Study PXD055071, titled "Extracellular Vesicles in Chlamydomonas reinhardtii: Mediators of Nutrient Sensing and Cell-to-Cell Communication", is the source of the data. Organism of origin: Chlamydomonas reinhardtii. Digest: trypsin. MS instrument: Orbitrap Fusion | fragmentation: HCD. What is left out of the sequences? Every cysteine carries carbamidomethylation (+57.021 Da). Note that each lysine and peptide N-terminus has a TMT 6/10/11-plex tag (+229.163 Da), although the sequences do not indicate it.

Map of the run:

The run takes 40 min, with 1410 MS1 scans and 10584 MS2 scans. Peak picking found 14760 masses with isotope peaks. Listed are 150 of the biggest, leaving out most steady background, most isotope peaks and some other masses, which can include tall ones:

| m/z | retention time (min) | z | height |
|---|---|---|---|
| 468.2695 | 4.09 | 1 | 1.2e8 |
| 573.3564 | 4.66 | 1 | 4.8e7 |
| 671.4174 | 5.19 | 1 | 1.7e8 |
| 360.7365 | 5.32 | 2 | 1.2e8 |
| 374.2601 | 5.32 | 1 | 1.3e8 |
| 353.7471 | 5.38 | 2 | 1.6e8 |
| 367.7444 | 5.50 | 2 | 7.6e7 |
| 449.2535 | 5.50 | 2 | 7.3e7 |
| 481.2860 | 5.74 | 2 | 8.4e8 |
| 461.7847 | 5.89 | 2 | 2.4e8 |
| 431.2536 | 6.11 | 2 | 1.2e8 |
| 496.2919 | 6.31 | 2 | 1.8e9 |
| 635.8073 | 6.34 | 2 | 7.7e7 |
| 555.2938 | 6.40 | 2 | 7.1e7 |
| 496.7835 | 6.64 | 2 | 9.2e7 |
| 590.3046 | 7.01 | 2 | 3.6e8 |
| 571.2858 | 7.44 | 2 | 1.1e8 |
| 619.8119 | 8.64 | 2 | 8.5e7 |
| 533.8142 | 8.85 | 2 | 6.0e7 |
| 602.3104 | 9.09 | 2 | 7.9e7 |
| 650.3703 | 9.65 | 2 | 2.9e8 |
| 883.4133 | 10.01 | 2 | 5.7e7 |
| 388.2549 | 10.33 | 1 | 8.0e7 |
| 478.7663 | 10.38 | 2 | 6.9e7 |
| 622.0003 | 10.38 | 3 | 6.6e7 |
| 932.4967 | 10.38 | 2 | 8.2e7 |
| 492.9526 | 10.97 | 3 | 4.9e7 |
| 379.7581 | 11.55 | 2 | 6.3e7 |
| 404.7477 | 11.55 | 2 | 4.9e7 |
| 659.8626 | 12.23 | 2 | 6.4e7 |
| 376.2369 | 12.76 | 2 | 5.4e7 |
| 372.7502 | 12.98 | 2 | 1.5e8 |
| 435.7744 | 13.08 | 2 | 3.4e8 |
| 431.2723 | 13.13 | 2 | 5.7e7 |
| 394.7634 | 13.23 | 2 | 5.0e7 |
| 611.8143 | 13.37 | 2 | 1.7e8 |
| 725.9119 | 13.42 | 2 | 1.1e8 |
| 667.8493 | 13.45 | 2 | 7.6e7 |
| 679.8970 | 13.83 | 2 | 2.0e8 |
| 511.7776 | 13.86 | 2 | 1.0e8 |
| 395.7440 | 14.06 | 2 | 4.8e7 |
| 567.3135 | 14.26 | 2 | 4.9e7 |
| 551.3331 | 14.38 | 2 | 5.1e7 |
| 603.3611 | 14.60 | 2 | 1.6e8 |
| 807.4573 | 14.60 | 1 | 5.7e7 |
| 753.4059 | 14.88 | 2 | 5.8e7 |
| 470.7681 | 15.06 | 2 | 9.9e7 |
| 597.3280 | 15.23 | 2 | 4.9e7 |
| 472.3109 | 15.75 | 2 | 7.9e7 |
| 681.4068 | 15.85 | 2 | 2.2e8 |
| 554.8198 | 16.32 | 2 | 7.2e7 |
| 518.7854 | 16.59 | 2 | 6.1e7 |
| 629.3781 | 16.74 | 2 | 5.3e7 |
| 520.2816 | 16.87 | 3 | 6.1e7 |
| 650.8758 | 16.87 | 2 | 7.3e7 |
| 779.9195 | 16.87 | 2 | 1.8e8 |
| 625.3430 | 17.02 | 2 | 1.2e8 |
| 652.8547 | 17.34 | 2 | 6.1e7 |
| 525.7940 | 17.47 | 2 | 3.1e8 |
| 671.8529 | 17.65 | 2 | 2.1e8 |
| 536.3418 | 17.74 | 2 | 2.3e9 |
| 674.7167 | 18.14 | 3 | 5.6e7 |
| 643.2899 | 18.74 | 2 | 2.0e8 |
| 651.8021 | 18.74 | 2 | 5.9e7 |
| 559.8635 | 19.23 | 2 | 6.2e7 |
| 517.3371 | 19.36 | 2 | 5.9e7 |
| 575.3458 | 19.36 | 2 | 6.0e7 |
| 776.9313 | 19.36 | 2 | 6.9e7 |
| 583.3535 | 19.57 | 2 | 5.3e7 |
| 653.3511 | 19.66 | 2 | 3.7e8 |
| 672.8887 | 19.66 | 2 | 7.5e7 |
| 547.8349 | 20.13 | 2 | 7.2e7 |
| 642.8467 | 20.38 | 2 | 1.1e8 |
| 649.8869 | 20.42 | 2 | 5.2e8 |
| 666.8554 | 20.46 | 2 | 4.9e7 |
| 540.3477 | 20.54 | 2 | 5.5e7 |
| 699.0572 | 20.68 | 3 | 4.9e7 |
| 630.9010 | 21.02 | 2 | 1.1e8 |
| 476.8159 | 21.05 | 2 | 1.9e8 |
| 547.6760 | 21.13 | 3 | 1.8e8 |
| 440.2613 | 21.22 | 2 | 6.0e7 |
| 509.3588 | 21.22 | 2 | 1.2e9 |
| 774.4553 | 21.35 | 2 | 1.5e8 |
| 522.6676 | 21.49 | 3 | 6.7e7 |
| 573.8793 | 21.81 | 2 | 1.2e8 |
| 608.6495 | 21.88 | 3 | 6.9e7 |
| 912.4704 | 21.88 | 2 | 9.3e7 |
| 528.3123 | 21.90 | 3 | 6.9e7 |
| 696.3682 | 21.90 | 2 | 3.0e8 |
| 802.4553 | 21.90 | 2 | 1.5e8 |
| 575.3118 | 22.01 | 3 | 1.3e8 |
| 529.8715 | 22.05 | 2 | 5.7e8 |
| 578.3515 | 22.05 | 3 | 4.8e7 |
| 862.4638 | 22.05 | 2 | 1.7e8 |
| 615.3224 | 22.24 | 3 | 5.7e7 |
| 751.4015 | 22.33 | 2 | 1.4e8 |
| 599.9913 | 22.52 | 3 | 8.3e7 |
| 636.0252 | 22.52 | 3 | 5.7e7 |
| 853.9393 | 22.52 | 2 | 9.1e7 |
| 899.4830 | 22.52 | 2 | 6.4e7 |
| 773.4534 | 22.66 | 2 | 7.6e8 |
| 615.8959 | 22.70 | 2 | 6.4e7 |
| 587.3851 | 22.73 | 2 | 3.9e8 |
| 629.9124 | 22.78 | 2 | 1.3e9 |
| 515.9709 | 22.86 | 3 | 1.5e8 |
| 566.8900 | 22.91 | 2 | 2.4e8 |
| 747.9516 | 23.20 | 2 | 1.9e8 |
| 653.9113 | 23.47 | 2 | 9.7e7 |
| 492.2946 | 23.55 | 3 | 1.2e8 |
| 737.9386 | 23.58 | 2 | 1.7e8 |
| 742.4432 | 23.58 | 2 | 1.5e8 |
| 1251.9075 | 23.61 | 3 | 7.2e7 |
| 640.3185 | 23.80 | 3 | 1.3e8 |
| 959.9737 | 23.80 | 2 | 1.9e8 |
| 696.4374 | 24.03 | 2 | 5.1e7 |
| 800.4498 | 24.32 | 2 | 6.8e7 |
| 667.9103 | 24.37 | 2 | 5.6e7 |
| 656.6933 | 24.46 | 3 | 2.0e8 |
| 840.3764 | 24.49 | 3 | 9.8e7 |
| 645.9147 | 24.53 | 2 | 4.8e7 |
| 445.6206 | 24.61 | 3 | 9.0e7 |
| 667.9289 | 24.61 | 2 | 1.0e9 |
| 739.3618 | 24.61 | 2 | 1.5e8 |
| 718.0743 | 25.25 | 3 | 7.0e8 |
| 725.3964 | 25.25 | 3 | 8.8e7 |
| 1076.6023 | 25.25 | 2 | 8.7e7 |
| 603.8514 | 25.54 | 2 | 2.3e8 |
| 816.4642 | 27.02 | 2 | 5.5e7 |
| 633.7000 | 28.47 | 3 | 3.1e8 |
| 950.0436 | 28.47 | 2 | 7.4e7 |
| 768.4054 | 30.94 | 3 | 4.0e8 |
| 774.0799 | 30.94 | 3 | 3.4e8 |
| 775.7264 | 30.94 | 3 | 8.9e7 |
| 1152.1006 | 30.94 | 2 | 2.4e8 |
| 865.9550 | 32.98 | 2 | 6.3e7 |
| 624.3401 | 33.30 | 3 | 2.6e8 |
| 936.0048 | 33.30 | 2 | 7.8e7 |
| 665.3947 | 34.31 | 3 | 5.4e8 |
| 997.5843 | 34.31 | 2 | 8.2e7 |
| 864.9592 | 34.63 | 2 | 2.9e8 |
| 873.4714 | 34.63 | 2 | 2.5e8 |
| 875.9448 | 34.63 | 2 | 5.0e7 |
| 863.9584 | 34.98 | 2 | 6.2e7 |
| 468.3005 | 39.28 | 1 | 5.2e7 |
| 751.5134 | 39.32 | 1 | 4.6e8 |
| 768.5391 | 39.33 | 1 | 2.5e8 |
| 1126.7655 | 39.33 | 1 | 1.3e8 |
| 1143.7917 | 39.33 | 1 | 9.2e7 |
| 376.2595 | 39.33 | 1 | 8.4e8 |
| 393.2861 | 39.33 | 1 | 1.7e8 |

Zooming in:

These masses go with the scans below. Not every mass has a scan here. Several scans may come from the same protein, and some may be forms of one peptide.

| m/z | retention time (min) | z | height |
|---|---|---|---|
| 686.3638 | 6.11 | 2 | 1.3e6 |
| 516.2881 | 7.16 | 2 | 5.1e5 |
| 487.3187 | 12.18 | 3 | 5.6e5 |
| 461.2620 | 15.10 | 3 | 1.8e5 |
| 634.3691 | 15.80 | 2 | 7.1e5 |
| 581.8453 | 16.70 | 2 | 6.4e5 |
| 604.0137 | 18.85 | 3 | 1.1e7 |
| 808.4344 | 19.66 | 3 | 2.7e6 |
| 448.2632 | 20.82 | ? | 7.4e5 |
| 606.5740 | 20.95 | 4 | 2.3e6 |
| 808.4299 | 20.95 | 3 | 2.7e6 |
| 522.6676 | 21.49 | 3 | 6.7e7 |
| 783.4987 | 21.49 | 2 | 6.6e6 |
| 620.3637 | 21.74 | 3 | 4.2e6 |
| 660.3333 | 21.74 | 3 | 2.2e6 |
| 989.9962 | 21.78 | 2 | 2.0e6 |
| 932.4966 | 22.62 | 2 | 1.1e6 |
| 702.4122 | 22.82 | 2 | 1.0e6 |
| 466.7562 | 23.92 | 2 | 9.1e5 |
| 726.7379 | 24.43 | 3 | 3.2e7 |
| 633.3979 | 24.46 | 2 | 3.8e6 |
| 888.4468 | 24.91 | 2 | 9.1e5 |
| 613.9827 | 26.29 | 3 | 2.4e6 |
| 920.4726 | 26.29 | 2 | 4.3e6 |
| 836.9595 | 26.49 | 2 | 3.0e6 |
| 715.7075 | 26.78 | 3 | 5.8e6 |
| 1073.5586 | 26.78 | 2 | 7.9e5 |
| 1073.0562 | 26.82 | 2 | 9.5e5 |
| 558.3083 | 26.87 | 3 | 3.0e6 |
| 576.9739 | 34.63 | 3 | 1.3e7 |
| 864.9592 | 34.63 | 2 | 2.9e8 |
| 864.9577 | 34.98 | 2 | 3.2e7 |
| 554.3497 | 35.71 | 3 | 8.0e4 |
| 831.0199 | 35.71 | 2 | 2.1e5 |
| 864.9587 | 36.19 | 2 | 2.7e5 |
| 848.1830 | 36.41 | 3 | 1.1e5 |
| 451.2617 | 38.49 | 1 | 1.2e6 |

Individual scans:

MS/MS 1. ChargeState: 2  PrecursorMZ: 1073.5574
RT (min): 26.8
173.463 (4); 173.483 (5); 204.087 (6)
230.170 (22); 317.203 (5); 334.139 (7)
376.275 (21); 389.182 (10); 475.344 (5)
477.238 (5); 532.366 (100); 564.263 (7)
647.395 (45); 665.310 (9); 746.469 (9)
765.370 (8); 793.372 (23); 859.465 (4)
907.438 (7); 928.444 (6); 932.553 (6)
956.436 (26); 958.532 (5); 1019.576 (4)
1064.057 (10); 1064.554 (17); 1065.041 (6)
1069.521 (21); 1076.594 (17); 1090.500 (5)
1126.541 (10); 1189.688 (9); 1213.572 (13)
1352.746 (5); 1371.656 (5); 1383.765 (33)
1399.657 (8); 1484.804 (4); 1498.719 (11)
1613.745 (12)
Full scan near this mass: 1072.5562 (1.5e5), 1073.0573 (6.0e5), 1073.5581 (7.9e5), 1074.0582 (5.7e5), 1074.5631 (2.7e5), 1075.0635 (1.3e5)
Assigned peaks:
376.28  y1
475.34  y2
532.37  y3
647.40  y4
746.47  y5
932.55  y6
1019.58  y7
1076.59  y8
1189.69  y9
1352.75  y10
317.20  b1
477.24  b2
564.26  b3
665.31  b4
793.37  b5
956.44  b6
1069.52  b7
1126.54  b8
1213.57  b9
1399.66  b10
1498.72  b11
1613.75  b12
928.44  a6
1371.66  a10
1064.06  precursor-H2O^2+
1064.55  precursor-NH3^2+
230.17  whole tag
Leading candidate: SCSTQYLGSWVN[+0.9840]GVK picked at isotope +1
Certainty: strong
Source protein: Pherophorin domain-containing protein (CHLRE_09g409901v5, A0A2K3DFJ2)

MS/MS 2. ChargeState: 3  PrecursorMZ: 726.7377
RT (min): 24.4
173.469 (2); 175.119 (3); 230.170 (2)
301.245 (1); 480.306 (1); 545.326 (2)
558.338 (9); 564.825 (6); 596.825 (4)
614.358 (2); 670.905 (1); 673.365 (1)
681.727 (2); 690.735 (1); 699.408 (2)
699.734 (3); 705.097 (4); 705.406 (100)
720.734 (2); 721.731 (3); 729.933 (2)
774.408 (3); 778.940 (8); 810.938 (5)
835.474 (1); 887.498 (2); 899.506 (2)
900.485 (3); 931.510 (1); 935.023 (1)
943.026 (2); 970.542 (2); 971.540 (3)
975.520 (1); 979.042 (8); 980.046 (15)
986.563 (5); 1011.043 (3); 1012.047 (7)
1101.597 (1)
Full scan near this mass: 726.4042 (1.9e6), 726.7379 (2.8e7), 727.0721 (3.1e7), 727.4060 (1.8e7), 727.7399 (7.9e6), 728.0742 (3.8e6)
Assigned peaks:
175.12  y1
558.34  y6
673.37  y7
774.41  y8
887.50  y9
986.56  y10
1101.60  y11
729.93  y12^2+
596.83  b7^2+
810.94  b11^2+
931.51  b14^2+
705.41  precursor-CH4SO^3+
720.73  precursor-H2O^3+
230.17  whole tag
Leading candidate: GTANM[+15.9949]KDVLTDLAGAAR
Certainty: very strong
Source protein: Fungal lipase-type domain-containing protein (CHLRE_09g390615v5, A0A2K3DE56)

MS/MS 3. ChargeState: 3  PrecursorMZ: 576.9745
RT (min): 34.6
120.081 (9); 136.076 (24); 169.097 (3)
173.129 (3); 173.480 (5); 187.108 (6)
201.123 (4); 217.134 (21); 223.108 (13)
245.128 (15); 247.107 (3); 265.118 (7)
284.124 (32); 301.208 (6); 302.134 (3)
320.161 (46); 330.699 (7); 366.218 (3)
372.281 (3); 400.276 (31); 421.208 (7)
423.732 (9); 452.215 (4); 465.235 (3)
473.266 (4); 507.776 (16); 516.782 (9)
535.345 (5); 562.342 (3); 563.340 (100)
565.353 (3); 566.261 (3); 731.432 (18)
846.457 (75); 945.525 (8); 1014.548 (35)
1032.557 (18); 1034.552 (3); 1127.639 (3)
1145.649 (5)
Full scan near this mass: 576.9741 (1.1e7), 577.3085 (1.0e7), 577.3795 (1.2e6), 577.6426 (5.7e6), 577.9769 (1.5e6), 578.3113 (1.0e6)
Assigned peaks:
223.11  y2
320.16  y3
421.21  y4
301.21  b1
400.28  b2
563.34  b3
731.43  b5
846.46  b6
945.53  b7
1032.56  b8
1145.65  b9
566.26  y5-H2O
1014.55  b8-H2O
1127.64  b9-H2O
372.28  a2
535.35  a3
169.10  int PA
173.13  int SI-CO
187.11  int VS
201.12  int SI
217.13  int PF-CO
245.13  int PF
247.11  int YT-H2O
265.12  int YT
284.12  int PAD
302.13  int DVS
465.24  int SIYT
120.08  immonium F
136.08  immonium Y
Leading candidate: AVYPADVSIYTPFG
Certainty: very strong
Source protein: Flagellar associated protein (CHLRE_02g077800v5, A0A2K3E0C1)

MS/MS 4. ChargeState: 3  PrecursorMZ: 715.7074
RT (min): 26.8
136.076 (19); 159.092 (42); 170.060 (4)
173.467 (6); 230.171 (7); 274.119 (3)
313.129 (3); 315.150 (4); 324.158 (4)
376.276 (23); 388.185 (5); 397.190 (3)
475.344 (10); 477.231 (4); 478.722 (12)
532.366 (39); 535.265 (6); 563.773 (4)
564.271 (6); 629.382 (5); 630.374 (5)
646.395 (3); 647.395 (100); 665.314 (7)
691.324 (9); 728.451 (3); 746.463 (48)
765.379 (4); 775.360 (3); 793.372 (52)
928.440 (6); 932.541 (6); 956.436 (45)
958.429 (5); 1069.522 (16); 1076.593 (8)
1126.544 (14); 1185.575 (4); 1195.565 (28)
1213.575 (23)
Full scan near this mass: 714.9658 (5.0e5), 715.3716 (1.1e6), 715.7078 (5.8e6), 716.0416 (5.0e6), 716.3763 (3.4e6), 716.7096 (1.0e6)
Assigned peaks:
376.28  y1
475.34  y2
532.37  y3
647.40  y4
746.46  y5
932.54  y6
1076.59  y8
477.23  b2
564.27  b3
665.31  b4
793.37  b5
956.44  b6
1069.52  b7
1126.54  b8
1213.58  b9
629.38  y4-H2O
775.36  b5-H2O
1195.57  b9-H2O
765.38  a5
928.44  a6
1185.58  a9
274.12  int SW
136.08  immonium Y
159.09  immonium W
230.17  whole tag
Leading candidate: SCSTQYLGSWVN[+0.9840]GVK
Certainty: very strong
Source protein: Pherophorin domain-containing protein (CHLRE_09g409901v5, A0A2K3DFJ2)

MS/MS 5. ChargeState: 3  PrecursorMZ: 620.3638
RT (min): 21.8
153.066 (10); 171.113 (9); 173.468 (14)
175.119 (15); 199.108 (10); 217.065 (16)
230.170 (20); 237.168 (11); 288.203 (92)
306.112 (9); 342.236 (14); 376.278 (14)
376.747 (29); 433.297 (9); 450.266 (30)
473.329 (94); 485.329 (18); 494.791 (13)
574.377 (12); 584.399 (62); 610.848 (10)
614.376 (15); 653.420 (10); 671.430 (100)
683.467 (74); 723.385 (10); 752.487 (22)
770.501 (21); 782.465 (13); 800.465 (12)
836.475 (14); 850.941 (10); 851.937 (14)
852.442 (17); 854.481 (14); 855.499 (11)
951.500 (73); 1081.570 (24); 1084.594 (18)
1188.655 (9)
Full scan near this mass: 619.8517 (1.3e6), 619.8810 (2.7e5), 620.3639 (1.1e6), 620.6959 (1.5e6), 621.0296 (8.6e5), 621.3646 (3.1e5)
Assigned peaks:
376.28  y1
473.33  y2
237.17  y2^2+
574.38  y3
671.43  y4
800.47  y5
485.33  b3
584.40  b4
683.47  b5
770.50  b6
1188.66  b10
653.42  y4-H2O
782.47  y5-H2O
854.48  y6-NH3
752.49  b6-H2O
171.11  int PT-CO
199.11  int PT
306.11  int SM[+15.9949]A
230.17  whole tag
Leading candidate: AALVVSM[+15.9949]AAEPTPK
Certainty: very strong
Source protein: Fungal lipase-type domain-containing protein (CHLRE_09g390615v5, A0A2K3DE56)

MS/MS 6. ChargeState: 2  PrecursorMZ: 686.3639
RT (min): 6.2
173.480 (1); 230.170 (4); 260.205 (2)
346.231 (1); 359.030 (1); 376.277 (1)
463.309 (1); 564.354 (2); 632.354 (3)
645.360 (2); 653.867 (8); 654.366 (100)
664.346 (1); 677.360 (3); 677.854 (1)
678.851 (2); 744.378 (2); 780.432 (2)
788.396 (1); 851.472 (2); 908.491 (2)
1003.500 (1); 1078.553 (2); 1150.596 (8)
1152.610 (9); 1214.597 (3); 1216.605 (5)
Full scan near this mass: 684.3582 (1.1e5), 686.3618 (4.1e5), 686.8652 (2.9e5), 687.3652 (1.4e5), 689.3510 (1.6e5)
Assigned peaks:
376.28  y1
463.31  y2
564.35  y3
780.43  y5
851.47  y6
744.38  b6-CH4SO
346.23  a2
654.37  precursor-CH4SO^2+
677.36  precursor-H2O^2+
677.85  precursor-NH3^2+
230.17  whole tag
Leading candidate: GSM[+15.9949]ASETSK
Certainty: strong
Source protein: Fungal lipase-type domain-containing protein (CHLRE_09g390615v5, A0A2K3DE56)

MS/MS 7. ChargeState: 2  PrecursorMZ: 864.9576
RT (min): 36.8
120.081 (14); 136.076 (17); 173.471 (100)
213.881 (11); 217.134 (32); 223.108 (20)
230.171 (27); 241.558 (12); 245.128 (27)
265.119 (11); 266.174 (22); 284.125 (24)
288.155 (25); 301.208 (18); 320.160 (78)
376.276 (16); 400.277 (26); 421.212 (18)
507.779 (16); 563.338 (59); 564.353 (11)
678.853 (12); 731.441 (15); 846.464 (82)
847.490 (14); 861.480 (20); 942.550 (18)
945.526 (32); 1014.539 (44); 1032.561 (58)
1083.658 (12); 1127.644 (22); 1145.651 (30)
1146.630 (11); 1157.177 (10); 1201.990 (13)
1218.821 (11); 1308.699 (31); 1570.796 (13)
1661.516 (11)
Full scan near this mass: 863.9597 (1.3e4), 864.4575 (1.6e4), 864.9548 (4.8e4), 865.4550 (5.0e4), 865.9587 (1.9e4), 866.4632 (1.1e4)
Same neutral mass as scan 3, in a different charge state, but 2 min later. Shared peaks include that scan's b5, b6, b7, b8, b9, y2, y3 and y4.
Assigned peaks:
223.11  y2
320.16  y3
421.21  y4
301.21  b1
400.28  b2
563.34  b3
731.44  b5
846.46  b6
945.53  b7
1032.56  b8
1145.65  b9
1308.70  b10
1014.54  b8-H2O
1127.64  b9-H2O
217.13  int PF-CO
245.13  int PF
265.12  int YT
284.13  int PAD
120.08  immonium F
136.08  immonium Y
230.17  whole tag
Leading candidate: AVYPADVSIYTPFG
Certainty: very strong
Source protein: Flagellar associated protein (CHLRE_02g077800v5, A0A2K3E0C1)

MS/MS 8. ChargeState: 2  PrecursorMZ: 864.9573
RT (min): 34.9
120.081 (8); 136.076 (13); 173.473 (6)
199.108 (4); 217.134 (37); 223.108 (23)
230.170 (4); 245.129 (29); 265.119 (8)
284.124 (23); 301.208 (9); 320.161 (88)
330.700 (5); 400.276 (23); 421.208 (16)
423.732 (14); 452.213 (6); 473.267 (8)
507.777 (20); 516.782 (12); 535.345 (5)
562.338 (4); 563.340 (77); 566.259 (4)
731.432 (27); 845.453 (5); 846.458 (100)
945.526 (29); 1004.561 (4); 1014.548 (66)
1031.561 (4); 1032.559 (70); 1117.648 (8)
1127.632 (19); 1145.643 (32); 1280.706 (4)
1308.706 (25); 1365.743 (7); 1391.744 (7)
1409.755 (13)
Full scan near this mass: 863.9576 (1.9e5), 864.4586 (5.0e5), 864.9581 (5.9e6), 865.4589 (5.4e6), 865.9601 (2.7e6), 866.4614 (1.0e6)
Same precursor as scan 7, but 2 min earlier. Shared peaks include scan 7's b6, b7, b8, b9, b10, y2, y3 and y4.
Assigned peaks:
223.11  y2
320.16  y3
421.21  y4
301.21  b1
400.28  b2
563.34  b3
731.43  b5
846.46  b6
945.53  b7
1032.56  b8
1145.64  b9
1308.71  b10
1409.76  b11
566.26  y5-H2O
1014.55  b8-H2O
1127.63  b9-H2O
1391.74  b11-H2O
535.35  a3
1004.56  a8
1117.65  a9
1280.71  a10
199.11  int TP
217.13  int PF-CO
245.13  int PF
265.12  int YT
284.12  int PAD
120.08  immonium F
136.08  immonium Y
230.17  whole tag
Leading candidate: AVYPADVSIYTPFG
Certainty: very strong
Source protein: Flagellar associated protein (CHLRE_02g077800v5, A0A2K3E0C1)

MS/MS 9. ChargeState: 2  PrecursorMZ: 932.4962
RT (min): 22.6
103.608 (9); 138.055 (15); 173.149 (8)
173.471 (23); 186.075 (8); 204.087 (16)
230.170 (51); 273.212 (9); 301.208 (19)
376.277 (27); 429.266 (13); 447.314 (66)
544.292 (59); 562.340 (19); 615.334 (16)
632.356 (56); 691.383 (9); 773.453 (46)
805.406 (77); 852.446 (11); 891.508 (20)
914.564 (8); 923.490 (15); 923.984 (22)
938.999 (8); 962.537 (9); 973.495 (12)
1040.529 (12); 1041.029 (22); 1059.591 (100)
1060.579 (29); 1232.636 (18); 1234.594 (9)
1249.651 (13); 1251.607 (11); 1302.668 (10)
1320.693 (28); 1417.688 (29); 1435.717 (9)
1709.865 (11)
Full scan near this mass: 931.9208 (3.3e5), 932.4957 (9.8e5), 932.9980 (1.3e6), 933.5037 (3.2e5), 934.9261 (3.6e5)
Assigned peaks:
376.28  y1
447.31  y2
562.34  y3
691.38  y4
891.51  y6
962.54  y7
1059.59  y8
1320.69  y10
1435.72  y11
301.21  b1
429.27  b2
544.29  b3
615.33  b4
805.41  b5
973.50  b7
1302.67  b10
1417.69  b11
1232.64  y9-NH3
273.21  a1
923.49  precursor-H2O^2+
923.98  precursor-NH3^2+
230.17  whole tag
Leading candidate: AQDAW[+3.9949]PASLEDAK
Certainty: strong
Source protein: Flagellar associated protein (CHLRE_02g077800v5, A0A2K3E0C1)

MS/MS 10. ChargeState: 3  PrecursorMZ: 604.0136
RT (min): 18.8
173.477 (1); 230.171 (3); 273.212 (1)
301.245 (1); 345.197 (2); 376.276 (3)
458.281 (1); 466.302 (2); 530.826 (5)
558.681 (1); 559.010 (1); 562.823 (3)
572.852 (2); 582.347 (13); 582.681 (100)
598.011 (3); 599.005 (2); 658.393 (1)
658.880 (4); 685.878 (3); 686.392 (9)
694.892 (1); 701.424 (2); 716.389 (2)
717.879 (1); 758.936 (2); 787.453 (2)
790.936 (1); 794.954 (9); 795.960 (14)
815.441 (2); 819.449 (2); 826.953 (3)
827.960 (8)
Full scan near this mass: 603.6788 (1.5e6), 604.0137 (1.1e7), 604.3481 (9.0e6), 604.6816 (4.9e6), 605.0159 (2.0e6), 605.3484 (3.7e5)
Assigned peaks:
376.28  y1
562.82  y5^2+
345.20  b1
458.28  b2
686.39  b4
815.44  b5
717.88  b8^2+
530.83  y5-CH4SO^2+
658.39  a4
582.68  precursor-CH4SO^3+
598.01  precursor-H2O^3+
230.17  whole tag
Leading candidate: DLLDEKM[+15.9949]DK
Certainty: strong
Source protein: Fungal lipase-type domain-containing protein (CHLRE_09g390615v5, A0A2K3DE56)

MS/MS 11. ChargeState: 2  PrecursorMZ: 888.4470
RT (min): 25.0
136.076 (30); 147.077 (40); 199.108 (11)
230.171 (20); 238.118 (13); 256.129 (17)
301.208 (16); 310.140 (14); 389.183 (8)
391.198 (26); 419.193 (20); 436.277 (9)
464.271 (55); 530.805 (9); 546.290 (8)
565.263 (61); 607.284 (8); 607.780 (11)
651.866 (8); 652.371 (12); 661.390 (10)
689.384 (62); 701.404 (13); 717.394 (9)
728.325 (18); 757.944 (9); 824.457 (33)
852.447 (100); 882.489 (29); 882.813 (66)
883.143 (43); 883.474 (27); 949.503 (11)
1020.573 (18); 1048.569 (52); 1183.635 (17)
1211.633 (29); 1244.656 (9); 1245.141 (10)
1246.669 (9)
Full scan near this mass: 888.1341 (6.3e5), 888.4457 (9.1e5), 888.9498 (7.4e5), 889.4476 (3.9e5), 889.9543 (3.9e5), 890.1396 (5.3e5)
Assigned peaks:
147.08  y1
310.14  y2
565.26  y5
728.33  y6
301.21  b1
464.27  b2
689.38  b4
852.45  b5
949.50  b6
1048.57  b7
1211.63  b8
436.28  a2
661.39  a4
824.46  a5
1020.57  a7
1183.64  a8
199.11  int PT
238.12  int PTG-H2O
256.13  int PTG
389.18  int YPQ
419.19  int YPTG
136.08  immonium Y
230.17  whole tag
Leading candidate: AYPQYPVYPTGYQ
Certainty: very strong
Source protein: Kringle domain-containing protein (CHLRE_05g240900v5, A0A2K3DT71)

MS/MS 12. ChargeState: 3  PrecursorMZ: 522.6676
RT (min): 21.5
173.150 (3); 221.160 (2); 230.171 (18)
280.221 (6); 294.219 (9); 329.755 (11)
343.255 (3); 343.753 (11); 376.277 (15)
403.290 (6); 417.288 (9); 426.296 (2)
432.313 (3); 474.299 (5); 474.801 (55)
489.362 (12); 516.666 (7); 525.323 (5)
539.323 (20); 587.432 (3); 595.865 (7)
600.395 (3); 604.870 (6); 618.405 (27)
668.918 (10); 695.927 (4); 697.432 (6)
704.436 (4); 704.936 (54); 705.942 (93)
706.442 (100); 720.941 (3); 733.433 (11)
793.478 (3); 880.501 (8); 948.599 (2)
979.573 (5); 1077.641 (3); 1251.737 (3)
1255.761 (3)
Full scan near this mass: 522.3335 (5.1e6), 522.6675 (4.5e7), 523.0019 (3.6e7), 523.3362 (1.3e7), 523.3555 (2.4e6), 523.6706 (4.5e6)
Assigned peaks:
376.28  y1
489.36  y2
618.41  y3
733.43  y4
880.50  y5
979.57  y6
587.43  b1
294.22  b1^2+
343.75  b2^2+
417.29  b3^2+
948.60  b4
474.80  b4^2+
1077.64  b5
539.32  b5^2+
595.87  b6^2+
600.40  y3-H2O
516.67  precursor-H2O^3+
230.17  whole tag
Leading candidate: KVFDEIK
Certainty: very strong
Source protein: Fungal lipase-type domain-containing protein (CHLRE_09g390615v5, A0A2K3DE56)

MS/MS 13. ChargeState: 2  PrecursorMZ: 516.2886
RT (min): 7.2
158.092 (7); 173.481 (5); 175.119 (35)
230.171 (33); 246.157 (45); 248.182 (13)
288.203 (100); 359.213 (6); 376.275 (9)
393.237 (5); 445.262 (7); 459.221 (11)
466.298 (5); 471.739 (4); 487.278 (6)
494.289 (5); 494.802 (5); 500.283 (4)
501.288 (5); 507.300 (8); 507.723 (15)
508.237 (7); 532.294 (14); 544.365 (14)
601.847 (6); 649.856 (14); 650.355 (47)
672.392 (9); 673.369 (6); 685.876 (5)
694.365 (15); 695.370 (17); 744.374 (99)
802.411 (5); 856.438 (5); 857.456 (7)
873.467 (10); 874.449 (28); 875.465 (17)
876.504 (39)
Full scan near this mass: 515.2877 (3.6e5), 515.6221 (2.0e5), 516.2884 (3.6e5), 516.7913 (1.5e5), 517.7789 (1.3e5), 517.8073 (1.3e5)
Assigned peaks: none
Leading candidate: none found

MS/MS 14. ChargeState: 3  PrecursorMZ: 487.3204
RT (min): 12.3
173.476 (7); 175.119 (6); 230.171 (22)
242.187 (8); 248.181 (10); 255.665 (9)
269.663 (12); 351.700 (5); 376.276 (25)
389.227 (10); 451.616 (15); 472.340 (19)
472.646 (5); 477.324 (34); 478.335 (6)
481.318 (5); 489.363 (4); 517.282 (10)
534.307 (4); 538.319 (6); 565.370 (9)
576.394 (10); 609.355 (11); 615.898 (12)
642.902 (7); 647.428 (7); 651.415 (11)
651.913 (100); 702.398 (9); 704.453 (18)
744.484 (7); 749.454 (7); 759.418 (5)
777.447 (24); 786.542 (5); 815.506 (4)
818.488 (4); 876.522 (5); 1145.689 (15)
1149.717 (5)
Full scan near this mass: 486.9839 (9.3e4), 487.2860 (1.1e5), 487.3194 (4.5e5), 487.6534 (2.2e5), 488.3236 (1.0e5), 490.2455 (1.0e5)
Assigned peaks:
376.28  y1
472.34  y4^2+
565.37  y6^2+
517.28  b3
481.32  precursor-H2O^3+
230.17  whole tag
Leading candidate: TGEPIKK
Certainty: strong
Source protein: Transcription regulator Pbf-2 (EZY18, A2PZC9)

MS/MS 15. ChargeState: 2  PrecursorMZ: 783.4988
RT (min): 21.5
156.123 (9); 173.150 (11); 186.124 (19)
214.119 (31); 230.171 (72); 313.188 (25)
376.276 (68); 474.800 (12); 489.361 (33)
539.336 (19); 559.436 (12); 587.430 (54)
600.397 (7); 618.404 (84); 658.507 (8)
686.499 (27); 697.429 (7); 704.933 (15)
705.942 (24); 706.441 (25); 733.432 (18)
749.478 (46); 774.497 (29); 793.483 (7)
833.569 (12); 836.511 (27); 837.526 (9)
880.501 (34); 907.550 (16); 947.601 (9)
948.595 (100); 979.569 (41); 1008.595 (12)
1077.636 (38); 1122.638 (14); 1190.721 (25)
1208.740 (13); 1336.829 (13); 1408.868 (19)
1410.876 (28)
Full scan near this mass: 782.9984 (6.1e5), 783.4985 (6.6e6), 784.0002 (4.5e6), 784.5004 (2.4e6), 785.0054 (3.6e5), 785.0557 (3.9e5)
The same neutral mass as scan 12, at another charge and at about the same time. Recurring here: scan 12's b4^2+, b5, y1, y2, y3, y4, y5 and y6.
Assigned peaks:
376.28  y1
489.36  y2
618.40  y3
733.43  y4
880.50  y5
979.57  y6
587.43  b1
686.50  b2
833.57  b3
948.60  b4
474.80  b4^2+
1077.64  b5
1190.72  b6
600.40  y3-H2O
559.44  a1
658.51  a2
774.50  precursor-H2O^2+
230.17  whole tag
Leading candidate: KVFDEIK
Certainty: very strong
Source protein: Fungal lipase-type domain-containing protein (CHLRE_09g390615v5, A0A2K3DE56)

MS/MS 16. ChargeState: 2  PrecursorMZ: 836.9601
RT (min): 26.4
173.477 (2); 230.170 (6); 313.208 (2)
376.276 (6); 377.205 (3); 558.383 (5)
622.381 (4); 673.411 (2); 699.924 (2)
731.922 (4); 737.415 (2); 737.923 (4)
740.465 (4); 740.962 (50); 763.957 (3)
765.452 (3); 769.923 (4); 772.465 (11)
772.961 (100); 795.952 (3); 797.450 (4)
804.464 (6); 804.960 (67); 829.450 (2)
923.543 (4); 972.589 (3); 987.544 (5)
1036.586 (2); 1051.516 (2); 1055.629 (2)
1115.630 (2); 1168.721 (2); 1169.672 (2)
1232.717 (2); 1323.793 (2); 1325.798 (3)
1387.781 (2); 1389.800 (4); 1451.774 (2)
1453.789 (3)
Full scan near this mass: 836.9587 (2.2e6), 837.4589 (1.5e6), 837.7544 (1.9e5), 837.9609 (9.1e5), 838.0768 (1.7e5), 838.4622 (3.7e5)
Assigned peaks:
376.28  y1
622.38  y3
737.42  y4
1036.59  y7
1051.52  b7
558.38  y3-CH4SO
673.41  y4-CH4SO
972.59  y7-CH4SO
804.96  precursor-CH4SO^2+
230.17  whole tag
Leading candidate: M[+31.9898]LMSIVDM[+15.9949]VK
Certainty: very weak
Other possibilities: MLM[+31.9898]SIVDM[+15.9949]VK, very weak
Same sequence; the site is what is uncertain.
Source protein: Fungal lipase-type domain-containing protein (CHLRE_09g390615v5, A0A2K3DE56), if the peptide is right

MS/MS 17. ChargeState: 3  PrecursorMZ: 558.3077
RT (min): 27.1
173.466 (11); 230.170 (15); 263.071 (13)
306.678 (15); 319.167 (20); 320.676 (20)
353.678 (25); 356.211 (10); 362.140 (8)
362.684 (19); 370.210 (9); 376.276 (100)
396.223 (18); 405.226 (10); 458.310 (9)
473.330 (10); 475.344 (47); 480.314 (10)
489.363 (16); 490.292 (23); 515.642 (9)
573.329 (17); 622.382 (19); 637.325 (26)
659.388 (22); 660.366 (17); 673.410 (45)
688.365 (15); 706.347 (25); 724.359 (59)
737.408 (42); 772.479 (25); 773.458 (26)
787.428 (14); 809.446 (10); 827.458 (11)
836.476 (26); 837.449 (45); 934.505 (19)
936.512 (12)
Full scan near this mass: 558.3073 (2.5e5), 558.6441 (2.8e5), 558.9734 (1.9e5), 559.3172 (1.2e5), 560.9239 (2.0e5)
Assigned peaks:
376.28  y1
475.34  y2
622.38  y3
737.41  y4
836.48  y5
637.33  b3
724.36  b4
837.45  b5
936.51  b6
673.41  y4-CH4SO
772.48  y5-CH4SO
706.35  b4-H2O
809.45  a5
263.07  int DM[+15.9949]
362.14  int VDM[+15.9949]
230.17  whole tag
Leading candidate: M[+31.9898]LMSIVDM[+15.9949]VK
Certainty: moderate
Other possibilities: MLM[+31.9898]SIVDM[+15.9949]VK, very weak
Same sequence; the site is what is uncertain.
Source protein: Fungal lipase-type domain-containing protein (CHLRE_09g390615v5, A0A2K3DE56)

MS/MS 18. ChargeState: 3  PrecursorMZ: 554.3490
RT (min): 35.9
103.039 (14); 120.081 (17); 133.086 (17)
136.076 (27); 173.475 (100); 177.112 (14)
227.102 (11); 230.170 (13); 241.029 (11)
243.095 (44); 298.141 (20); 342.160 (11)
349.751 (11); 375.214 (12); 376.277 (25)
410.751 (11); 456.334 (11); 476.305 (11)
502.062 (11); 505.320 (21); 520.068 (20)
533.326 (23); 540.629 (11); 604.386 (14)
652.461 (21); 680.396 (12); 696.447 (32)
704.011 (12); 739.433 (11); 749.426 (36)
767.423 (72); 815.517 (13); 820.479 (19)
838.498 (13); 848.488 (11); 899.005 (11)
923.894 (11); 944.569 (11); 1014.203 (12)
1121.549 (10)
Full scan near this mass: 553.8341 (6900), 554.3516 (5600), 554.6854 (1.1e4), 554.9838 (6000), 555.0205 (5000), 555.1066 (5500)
Assigned peaks:
376.28  y1
505.32  y2
604.39  y3
652.46  b4
944.57  b6
136.08  immonium Y
230.17  whole tag
Leading candidate: LLPVYELVEK
Certainty: very strong
Source protein: Dynein-1-alpha heavy chain, flagellar inner arm I1 complex (DHC1, Q9SMH3)

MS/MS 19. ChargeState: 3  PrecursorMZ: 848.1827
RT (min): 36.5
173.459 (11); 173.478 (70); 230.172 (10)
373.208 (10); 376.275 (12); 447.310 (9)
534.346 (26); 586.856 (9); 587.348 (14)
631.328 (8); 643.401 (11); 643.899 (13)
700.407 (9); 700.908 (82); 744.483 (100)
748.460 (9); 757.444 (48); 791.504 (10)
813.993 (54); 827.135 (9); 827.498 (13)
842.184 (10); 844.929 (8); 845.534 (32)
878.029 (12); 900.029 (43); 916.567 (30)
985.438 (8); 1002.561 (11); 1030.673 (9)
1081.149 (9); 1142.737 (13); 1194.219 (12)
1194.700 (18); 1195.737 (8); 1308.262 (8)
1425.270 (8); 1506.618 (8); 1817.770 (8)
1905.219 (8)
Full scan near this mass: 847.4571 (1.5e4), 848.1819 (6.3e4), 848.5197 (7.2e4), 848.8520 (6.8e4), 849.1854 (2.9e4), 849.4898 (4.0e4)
Assigned peaks:
376.28  y1
447.31  y2
534.35  y3
744.48  y5
845.53  y6
916.57  y7
1142.74  y9
586.86  b6^2+
643.40  b7^2+
700.91  b8^2+
757.44  b9^2+
813.99  b10^2+
900.03  b12^2+
842.18  precursor-H2O^3+
230.17  whole tag
643.90  b7^2+ M+1
Leading candidate: VEDKEILDLLATPISAK
Certainty: very strong
Source protein: Peptidase M24 domain-containing protein (CHLRE_13g604650v5, A8JAW4)

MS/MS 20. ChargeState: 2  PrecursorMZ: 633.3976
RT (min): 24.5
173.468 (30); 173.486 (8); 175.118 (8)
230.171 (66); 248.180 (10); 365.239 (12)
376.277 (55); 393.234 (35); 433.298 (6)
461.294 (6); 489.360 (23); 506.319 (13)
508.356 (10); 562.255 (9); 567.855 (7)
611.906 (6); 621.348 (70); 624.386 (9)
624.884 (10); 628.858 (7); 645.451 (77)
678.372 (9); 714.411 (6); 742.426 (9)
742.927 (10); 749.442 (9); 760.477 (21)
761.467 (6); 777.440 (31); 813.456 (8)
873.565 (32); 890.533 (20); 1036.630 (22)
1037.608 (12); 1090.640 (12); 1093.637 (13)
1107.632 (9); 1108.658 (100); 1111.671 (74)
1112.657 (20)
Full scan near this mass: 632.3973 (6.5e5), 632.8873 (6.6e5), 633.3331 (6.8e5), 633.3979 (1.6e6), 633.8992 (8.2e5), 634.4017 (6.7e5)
Assigned peaks:
376.28  y1
489.36  y2
645.45  y4
760.48  y5
873.57  y6
393.23  b1
506.32  b2
621.35  b3
678.37  b4
777.44  b5
890.53  b6
365.24  a1
749.44  a5
624.39  precursor-H2O^2+
624.88  precursor-NH3^2+
230.17  whole tag
Leading candidate: YLDGVIK
Certainty: very strong
Source protein: Phosphofructokinase domain-containing protein (CHLRE_12g553250v5, A8IYM0)

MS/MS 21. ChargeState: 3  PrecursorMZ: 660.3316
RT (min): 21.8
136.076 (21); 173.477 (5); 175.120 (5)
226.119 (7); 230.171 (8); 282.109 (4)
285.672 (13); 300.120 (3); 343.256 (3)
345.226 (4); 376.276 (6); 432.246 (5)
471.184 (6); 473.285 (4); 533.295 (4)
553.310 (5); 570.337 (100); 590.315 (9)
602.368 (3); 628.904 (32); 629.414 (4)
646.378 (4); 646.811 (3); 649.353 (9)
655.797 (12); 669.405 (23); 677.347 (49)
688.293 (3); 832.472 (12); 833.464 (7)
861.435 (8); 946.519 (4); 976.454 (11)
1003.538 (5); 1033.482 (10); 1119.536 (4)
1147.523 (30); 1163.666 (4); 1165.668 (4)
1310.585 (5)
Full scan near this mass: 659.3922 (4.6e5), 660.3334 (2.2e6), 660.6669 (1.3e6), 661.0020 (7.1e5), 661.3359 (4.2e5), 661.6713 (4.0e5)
Assigned peaks:
175.12  y1
345.23  y3
473.29  y4
570.34  y5
285.67  y5^2+
669.41  y6
832.47  y7
946.52  y8
1003.54  y9
432.25  b1
533.30  b2
590.32  b3
677.35  b4
861.44  b6
976.45  b7
1033.48  b8
1147.52  b9
1310.59  b10
553.31  y5-NH3
649.35  a4
1119.54  a9
226.12  int PQ
282.11  int PSD-H2O
300.12  int PSD
471.18  int PSDGN
136.08  immonium Y
230.17  whole tag
Leading candidate: W[+15.9949]TGSPSDGNYVPQLGR
Certainty: strong
Source protein: Flagellar associated protein (CHLRE_02g077800v5, A0A2K3E0C1)

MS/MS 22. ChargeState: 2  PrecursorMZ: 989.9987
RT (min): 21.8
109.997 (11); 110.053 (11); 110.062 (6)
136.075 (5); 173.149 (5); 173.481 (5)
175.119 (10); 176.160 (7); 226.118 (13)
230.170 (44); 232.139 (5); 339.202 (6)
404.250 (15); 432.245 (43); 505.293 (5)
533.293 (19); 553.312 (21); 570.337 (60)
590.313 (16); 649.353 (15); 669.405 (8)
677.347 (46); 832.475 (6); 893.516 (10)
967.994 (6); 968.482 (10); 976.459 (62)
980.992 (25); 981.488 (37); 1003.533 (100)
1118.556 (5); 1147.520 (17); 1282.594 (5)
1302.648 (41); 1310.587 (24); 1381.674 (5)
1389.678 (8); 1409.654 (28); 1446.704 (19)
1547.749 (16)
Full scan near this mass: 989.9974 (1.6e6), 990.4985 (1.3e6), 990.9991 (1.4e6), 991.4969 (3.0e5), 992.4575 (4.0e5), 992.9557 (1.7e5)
Same neutral mass as scan 21, in a different charge state and at about the same time. Shared peaks include that scan's b7, b9, b10, y1, y5, y6, y7 and y9.
Assigned peaks:
175.12  y1
232.14  y2
570.34  y5
669.41  y6
832.48  y7
1003.53  y9
1118.56  y10
1302.65  y12
1389.68  y13
1446.70  y14
1547.75  y15
432.25  b1
533.29  b2
590.31  b3
677.35  b4
976.46  b7
1147.52  b9
1310.59  b10
1409.65  b11
553.31  y5-NH3
404.25  a1
505.29  a2
649.35  a4
1282.59  a10
980.99  precursor-H2O^2+
981.49  precursor-NH3^2+
226.12  int PQ
339.20  int PQL
136.08  immonium Y
230.17  whole tag
Leading candidate: W[+15.9949]TGSPSDGNYVPQLGR
Certainty: strong
Source protein: Flagellar associated protein (CHLRE_02g077800v5, A0A2K3E0C1)

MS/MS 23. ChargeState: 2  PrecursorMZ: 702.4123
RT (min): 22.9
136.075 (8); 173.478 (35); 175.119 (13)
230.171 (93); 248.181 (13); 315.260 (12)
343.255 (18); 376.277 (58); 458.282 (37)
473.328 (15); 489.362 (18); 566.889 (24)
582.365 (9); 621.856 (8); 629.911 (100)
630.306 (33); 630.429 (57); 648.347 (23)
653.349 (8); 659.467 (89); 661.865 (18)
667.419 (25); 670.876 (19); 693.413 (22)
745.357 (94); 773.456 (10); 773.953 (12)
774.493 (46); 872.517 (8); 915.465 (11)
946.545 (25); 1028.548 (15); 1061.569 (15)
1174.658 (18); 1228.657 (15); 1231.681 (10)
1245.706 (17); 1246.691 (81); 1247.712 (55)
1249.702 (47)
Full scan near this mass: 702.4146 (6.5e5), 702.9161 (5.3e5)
Assigned peaks:
376.28  y1
489.36  y2
659.47  y4
774.49  y5
946.55  y7
1061.57  y8
343.26  b1
458.28  b2
745.36  b5
915.47  b7
1028.55  b8
315.26  a1
693.41  precursor-H2O^2+
230.17  whole tag
Leading candidate: LDGDN[+0.9840]GLLK
Certainty: very strong
Source protein: Phosphofructokinase domain-containing protein (CHLRE_12g553250v5, A8IYM0)

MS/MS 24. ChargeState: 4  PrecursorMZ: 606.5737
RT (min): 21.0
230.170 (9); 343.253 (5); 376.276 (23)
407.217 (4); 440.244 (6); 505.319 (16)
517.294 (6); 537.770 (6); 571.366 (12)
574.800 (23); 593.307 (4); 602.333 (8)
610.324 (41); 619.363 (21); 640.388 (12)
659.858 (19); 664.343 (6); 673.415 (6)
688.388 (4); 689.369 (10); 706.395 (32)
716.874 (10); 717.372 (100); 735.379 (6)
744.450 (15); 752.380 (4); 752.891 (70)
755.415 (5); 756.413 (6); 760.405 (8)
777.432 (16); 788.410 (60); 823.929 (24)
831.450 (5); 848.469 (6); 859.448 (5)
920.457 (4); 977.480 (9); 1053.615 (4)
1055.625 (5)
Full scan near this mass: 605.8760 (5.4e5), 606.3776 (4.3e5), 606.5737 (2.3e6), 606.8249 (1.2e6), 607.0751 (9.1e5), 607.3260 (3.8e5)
Assigned peaks:
376.28  y1
505.32  y2
619.36  y3
706.40  y4
777.43  y5
848.47  y6
517.29  b5^2+
574.80  b6^2+
610.32  b7^2+
659.86  b8^2+
717.37  b9^2+
752.89  b10^2+
788.41  b11^2+
823.93  b12^2+
859.45  b13^2+
602.33  y3-NH3
688.39  y4-H2O
689.37  y4-NH3
760.41  y5-NH3
831.45  y6-NH3
230.17  whole tag
Leading candidate: MDKAEDAVDAAAASNEK
Certainty: very strong
Source protein: Fungal lipase-type domain-containing protein (CHLRE_09g390615v5, A0A2K3DE56)

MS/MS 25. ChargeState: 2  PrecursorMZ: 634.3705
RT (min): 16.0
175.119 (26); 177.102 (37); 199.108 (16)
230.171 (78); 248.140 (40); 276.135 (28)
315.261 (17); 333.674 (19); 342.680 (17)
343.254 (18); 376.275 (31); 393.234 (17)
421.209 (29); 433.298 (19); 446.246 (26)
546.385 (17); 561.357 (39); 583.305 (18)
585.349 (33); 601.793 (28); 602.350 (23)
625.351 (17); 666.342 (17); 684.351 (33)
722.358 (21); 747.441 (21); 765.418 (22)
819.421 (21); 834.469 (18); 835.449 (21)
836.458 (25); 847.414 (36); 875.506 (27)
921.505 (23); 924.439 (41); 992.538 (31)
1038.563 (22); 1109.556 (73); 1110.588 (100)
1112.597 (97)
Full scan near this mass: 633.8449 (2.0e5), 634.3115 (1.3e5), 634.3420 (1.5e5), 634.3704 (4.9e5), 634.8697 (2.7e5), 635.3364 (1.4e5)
Assigned peaks:
376.28  y1
433.30  y2
546.39  y3
875.51  y6
393.23  b1
722.36  b4
835.45  b5
230.17  whole tag
Leading candidate: YAEEIGK
Certainty: strong
Source protein: Dynein-1-alpha heavy chain, flagellar inner arm I1 complex (DHC1, Q9SMH3)

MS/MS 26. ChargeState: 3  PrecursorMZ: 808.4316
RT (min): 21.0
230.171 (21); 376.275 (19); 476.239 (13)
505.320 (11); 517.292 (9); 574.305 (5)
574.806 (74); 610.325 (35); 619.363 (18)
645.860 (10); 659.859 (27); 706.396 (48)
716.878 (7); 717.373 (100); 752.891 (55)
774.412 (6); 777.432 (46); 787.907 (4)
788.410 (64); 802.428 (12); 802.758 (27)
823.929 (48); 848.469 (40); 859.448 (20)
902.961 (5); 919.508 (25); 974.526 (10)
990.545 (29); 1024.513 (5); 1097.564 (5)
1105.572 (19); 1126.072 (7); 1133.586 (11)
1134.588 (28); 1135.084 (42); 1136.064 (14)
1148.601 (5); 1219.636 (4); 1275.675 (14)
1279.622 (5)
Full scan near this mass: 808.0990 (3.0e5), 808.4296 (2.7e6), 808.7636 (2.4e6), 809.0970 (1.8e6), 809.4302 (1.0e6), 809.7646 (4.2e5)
The same neutral mass as scan 24, at another charge and at about the same time. Recurring here: scan 24's b12^2+, b13^2+, y1, y2, y3, y4, y5 and y6.
Assigned peaks:
376.28  y1
505.32  y2
619.36  y3
706.40  y4
777.43  y5
848.47  y6
919.51  y7
990.55  y8
1105.57  y9
1275.68  y11
974.53  y15^2+
476.24  b2
517.29  b5^2+
1148.60  b6
574.81  b6^2+
1219.64  b7
610.33  b7^2+
659.86  b8^2+
717.37  b9^2+
752.89  b10^2+
788.41  b11^2+
823.93  b12^2+
859.45  b13^2+
902.96  b14^2+
1024.51  b16^2+
802.43  precursor-H2O^3+
802.76  precursor-NH3^3+
230.17  whole tag
Leading candidate: MDKAEDAVDAAAASNEK
Certainty: very strong
Source protein: Fungal lipase-type domain-containing protein (CHLRE_09g390615v5, A0A2K3DE56)

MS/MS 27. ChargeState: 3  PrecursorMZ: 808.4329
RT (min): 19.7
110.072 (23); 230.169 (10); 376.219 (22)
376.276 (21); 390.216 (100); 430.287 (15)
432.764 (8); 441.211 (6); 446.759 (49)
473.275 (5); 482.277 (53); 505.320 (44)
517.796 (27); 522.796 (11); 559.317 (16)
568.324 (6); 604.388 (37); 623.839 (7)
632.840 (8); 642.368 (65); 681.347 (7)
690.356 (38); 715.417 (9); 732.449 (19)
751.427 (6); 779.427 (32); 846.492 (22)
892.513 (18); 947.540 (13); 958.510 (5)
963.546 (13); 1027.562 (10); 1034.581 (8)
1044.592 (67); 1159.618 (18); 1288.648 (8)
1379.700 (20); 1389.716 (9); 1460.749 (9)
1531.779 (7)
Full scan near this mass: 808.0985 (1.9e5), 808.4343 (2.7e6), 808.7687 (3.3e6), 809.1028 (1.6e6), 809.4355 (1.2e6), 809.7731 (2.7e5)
Assigned peaks:
376.28  y1
505.32  y2
604.39  y3
732.45  y4
846.49  y5
947.54  y6
1044.59  y7
522.80  y7^2+
1159.62  y8
1288.65  y9
1389.72  y10
1460.75  y11
1531.78  y12
430.29  b2
642.37  b4
779.43  b5
390.22  b5^2+
892.51  b6
446.76  b6^2+
963.55  b7
482.28  b7^2+
1034.58  b8
517.80  b8^2+
568.32  b9^2+
632.84  b10^2+
1379.70  b11
690.36  b11^2+
715.42  y4-NH3
1027.56  y7-NH3
473.28  b7-H2O^2+
559.32  b9-H2O^2+
623.84  b10-H2O^2+
681.35  b11-H2O^2+
751.43  a5
441.21  int PTNQ
110.07  immonium H
230.17  whole tag
Leading candidate: SLPDHLAATEDPTNQVEK
Certainty: very strong
Source protein: Fungal lipase-type domain-containing protein (CHLRE_09g390615v5, A0A2K3DE56)

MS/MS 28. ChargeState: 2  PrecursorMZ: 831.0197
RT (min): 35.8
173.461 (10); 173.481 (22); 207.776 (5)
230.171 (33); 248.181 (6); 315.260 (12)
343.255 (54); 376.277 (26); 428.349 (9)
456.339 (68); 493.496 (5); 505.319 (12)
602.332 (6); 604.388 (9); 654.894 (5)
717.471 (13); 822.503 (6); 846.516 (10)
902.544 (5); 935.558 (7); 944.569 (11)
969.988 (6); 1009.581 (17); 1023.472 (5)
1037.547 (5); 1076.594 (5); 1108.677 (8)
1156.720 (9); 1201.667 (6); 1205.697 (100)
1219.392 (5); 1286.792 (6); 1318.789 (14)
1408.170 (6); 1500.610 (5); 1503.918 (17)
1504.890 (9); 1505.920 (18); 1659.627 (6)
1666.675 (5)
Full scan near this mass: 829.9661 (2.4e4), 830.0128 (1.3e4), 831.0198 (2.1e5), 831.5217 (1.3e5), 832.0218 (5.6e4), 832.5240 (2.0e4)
Same neutral mass as scan 18, in a different charge state and at about the same time. The peaks in common include that scan's b6, y1, y2 and y3.
Assigned peaks:
376.28  y1
505.32  y2
604.39  y3
717.47  y4
846.52  y5
1009.58  y6
1205.70  y8
1318.79  y9
343.26  b1
456.34  b2
944.57  b6
1156.72  b8
315.26  a1
428.35  a2
822.50  precursor-NH3^2+
230.17  whole tag
Leading candidate: LLPVYELVEK
Certainty: very strong
Source protein: Dynein-1-alpha heavy chain, flagellar inner arm I1 complex (DHC1, Q9SMH3)

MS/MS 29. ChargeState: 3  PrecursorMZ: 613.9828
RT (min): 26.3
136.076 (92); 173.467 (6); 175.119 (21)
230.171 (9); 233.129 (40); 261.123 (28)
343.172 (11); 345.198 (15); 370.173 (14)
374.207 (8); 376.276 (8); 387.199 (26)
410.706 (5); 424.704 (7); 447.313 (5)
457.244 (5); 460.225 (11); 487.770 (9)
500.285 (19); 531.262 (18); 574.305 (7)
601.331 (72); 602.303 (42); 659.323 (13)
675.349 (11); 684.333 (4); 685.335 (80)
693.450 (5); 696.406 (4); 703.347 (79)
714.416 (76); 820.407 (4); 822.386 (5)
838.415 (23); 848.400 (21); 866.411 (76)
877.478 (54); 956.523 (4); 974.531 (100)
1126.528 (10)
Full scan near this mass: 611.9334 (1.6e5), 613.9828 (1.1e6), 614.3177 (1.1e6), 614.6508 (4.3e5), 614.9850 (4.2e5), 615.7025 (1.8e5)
Assigned peaks:
175.12  y1
387.20  y3
500.29  y4
601.33  y5
714.42  y6
877.48  y7
974.53  y8
487.77  y8^2+
345.20  b1
460.23  b2
531.26  b3
602.30  b4
703.35  b5
866.41  b6
1126.53  b8
370.17  y3-NH3
696.41  y6-H2O
956.52  y8-H2O
685.34  b5-H2O
848.40  b6-H2O
574.31  a4
675.35  a5
838.42  a6
233.13  int YP-CO
261.12  int YP
374.21  int PYL
136.08  immonium Y
230.17  whole tag
Leading candidate: N[+0.9840]DAATYPYLTLPDR
Certainty: very strong
Source protein: Kringle domain-containing protein (CHLRE_05g240900v5, A0A2K3DT71)

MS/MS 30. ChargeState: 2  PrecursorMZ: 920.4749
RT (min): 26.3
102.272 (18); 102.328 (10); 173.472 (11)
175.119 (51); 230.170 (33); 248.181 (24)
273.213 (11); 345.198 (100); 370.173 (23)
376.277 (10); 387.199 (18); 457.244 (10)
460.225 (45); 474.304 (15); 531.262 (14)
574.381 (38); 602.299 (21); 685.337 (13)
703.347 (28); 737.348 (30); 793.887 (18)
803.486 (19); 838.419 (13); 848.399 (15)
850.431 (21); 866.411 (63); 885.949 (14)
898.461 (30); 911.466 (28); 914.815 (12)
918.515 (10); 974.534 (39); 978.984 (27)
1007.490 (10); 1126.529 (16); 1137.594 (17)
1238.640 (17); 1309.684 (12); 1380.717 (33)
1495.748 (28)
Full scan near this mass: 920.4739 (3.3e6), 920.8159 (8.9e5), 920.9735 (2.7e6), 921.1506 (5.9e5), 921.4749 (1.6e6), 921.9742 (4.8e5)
The same neutral mass as scan 29, in a different charge state and at about the same time. Shared peaks include scan 29's b3, b4, b5, b6, b8, y1, y3 and y8.
Assigned peaks:
175.12  y1
387.20  y3
974.53  y8
1137.59  y9
1238.64  y10
1309.68  y11
1380.72  y12
1495.75  y13
345.20  b1
460.23  b2
531.26  b3
602.30  b4
703.35  b5
866.41  b6
1126.53  b8
370.17  y3-NH3
685.34  b5-H2O
848.40  b6-H2O
838.42  a6
911.47  precursor-H2O^2+
230.17  whole tag
Leading candidate: N[+0.9840]DAATYPYLTLPDR
Certainty: very strong
Source protein: Kringle domain-containing protein (CHLRE_05g240900v5, A0A2K3DT71)

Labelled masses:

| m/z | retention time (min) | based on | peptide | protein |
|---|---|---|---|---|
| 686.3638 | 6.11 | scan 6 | GSM[+15.9949]ASETSK | Fungal lipase-type domain-containing protein (A0A2K3DE56) |
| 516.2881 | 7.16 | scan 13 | unassigned | - |
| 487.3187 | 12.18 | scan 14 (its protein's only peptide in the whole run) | TGEPIKK | EZY18 (rests on one peptide) |
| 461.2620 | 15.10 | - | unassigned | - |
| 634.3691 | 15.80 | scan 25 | YAEEIGK | DHC1 |
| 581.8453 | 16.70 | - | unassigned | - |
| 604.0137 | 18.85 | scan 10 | DLLDEKM[+15.9949]DK | Fungal lipase-type domain-containing protein (A0A2K3DE56) |
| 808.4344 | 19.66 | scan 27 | SLPDHLAATEDPTNQVEK | Fungal lipase-type domain-containing protein (A0A2K3DE56) |
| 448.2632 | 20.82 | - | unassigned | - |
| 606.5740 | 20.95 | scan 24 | MDKAEDAVDAAAASNEK | Fungal lipase-type domain-containing protein (A0A2K3DE56) |
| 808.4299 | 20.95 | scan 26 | MDKAEDAVDAAAASNEK | Fungal lipase-type domain-containing protein (A0A2K3DE56) |
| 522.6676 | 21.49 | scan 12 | KVFDEIK | Fungal lipase-type domain-containing protein (A0A2K3DE56) |
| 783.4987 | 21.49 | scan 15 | KVFDEIK | Fungal lipase-type domain-containing protein (A0A2K3DE56) |
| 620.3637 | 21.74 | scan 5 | AALVVSM[+15.9949]AAEPTPK | Fungal lipase-type domain-containing protein (A0A2K3DE56) |
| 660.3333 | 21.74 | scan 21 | W[+15.9949]TGSPSDGNYVPQLGR | Flagellar associated protein (A0A2K3E0C1) |
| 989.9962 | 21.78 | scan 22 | W[+15.9949]TGSPSDGNYVPQLGR | Flagellar associated protein (A0A2K3E0C1) |
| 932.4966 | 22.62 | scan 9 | AQDAW[+3.9949]PASLEDAK | Flagellar associated protein (A0A2K3E0C1) |
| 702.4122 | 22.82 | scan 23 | LDGDN[+0.9840]GLLK | Phosphofructokinase domain-containing protein (A8IYM0) |
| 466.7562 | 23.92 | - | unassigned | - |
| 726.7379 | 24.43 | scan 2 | GTANM[+15.9949]KDVLTDLAGAAR | Fungal lipase-type domain-containing protein (A0A2K3DE56) |
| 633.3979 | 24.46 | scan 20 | YLDGVIK | Phosphofructokinase domain-containing protein (A8IYM0) |
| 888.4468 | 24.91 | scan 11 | AYPQYPVYPTGYQ | Kringle domain-containing protein (A0A2K3DT71) |
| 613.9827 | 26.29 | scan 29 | N[+0.9840]DAATYPYLTLPDR | Kringle domain-containing protein (A0A2K3DT71) |
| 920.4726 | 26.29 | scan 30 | N[+0.9840]DAATYPYLTLPDR | Kringle domain-containing protein (A0A2K3DT71) |
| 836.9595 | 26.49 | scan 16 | M[+31.9898]LMSIVDM[+15.9949]VK (only a guess) | Fungal lipase-type domain-containing protein (A0A2K3DE56), if the peptide is right |
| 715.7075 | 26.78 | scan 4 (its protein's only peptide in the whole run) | SCSTQYLGSWVN[+0.9840]GVK | Pherophorin domain-containing protein (A0A2K3DFJ2) (rests on one peptide) |
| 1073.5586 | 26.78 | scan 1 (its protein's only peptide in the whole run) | SCSTQYLGSWVN[+0.9840]GVK picked at isotope +1 | Pherophorin domain-containing protein (A0A2K3DFJ2) (rests on one peptide) |
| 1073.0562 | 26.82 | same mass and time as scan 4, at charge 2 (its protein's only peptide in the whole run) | SCSTQYLGSWVN[+0.9840]GVK | Pherophorin domain-containing protein (A0A2K3DFJ2) (rests on one peptide) |
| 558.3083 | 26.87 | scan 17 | M[+31.9898]LMSIVDM[+15.9949]VK (site uncertain) | Fungal lipase-type domain-containing protein (A0A2K3DE56) |
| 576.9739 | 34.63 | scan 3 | AVYPADVSIYTPFG | Flagellar associated protein (A0A2K3E0C1) |
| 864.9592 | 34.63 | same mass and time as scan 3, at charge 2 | AVYPADVSIYTPFG | Flagellar associated protein (A0A2K3E0C1) |
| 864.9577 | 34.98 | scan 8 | AVYPADVSIYTPFG | Flagellar associated protein (A0A2K3E0C1) |
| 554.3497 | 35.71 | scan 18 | LLPVYELVEK | DHC1 |
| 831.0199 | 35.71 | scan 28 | LLPVYELVEK | DHC1 |
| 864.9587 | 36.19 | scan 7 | AVYPADVSIYTPFG | Flagellar associated protein (A0A2K3E0C1) |
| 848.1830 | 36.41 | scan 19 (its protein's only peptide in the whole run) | VEDKEILDLLATPISAK | Peptidase M24 domain-containing protein (A8JAW4) (rests on one peptide) |
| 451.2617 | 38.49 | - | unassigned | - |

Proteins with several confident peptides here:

- Scans 2, 5, 6, 10, 12, 15, 17, 24, 26 and 27: 8 peptides of Fungal lipase-type domain-containing protein (CHLRE_09g390615v5, A0A2K3DE56). These scans cover residues 53-70, 74-83, 149-162, 200-216, 233-239, 396-418 and 444-452 of its 483 residues. Scan 16 may belong here too.
- Scans 3, 7, 8, 9, 21 and 22: 3 peptides of Flagellar associated protein (CHLRE_02g077800v5, A0A2K3E0C1). These scans cover residues 163-175, 701-716 and 796-809 of its 813 residues.
- Scans 11, 29 and 30: 2 peptides of Kringle domain-containing protein (CHLRE_05g240900v5, A0A2K3DT71). These scans cover residues 452-465 and 1198-1210 of its 1210 residues.
- Scans 18, 25 and 28: 2 peptides of Dynein-1-alpha heavy chain, flagellar inner arm I1 complex (DHC1, Q9SMH3). These scans cover residues 1442-1451 and 1507-1513 of its 4625 residues.
- Scans 20 and 23: 2 peptides of Phosphofructokinase domain-containing protein (CHLRE_12g553250v5, A8IYM0). These scans cover residues 359-374 of its 512 residues.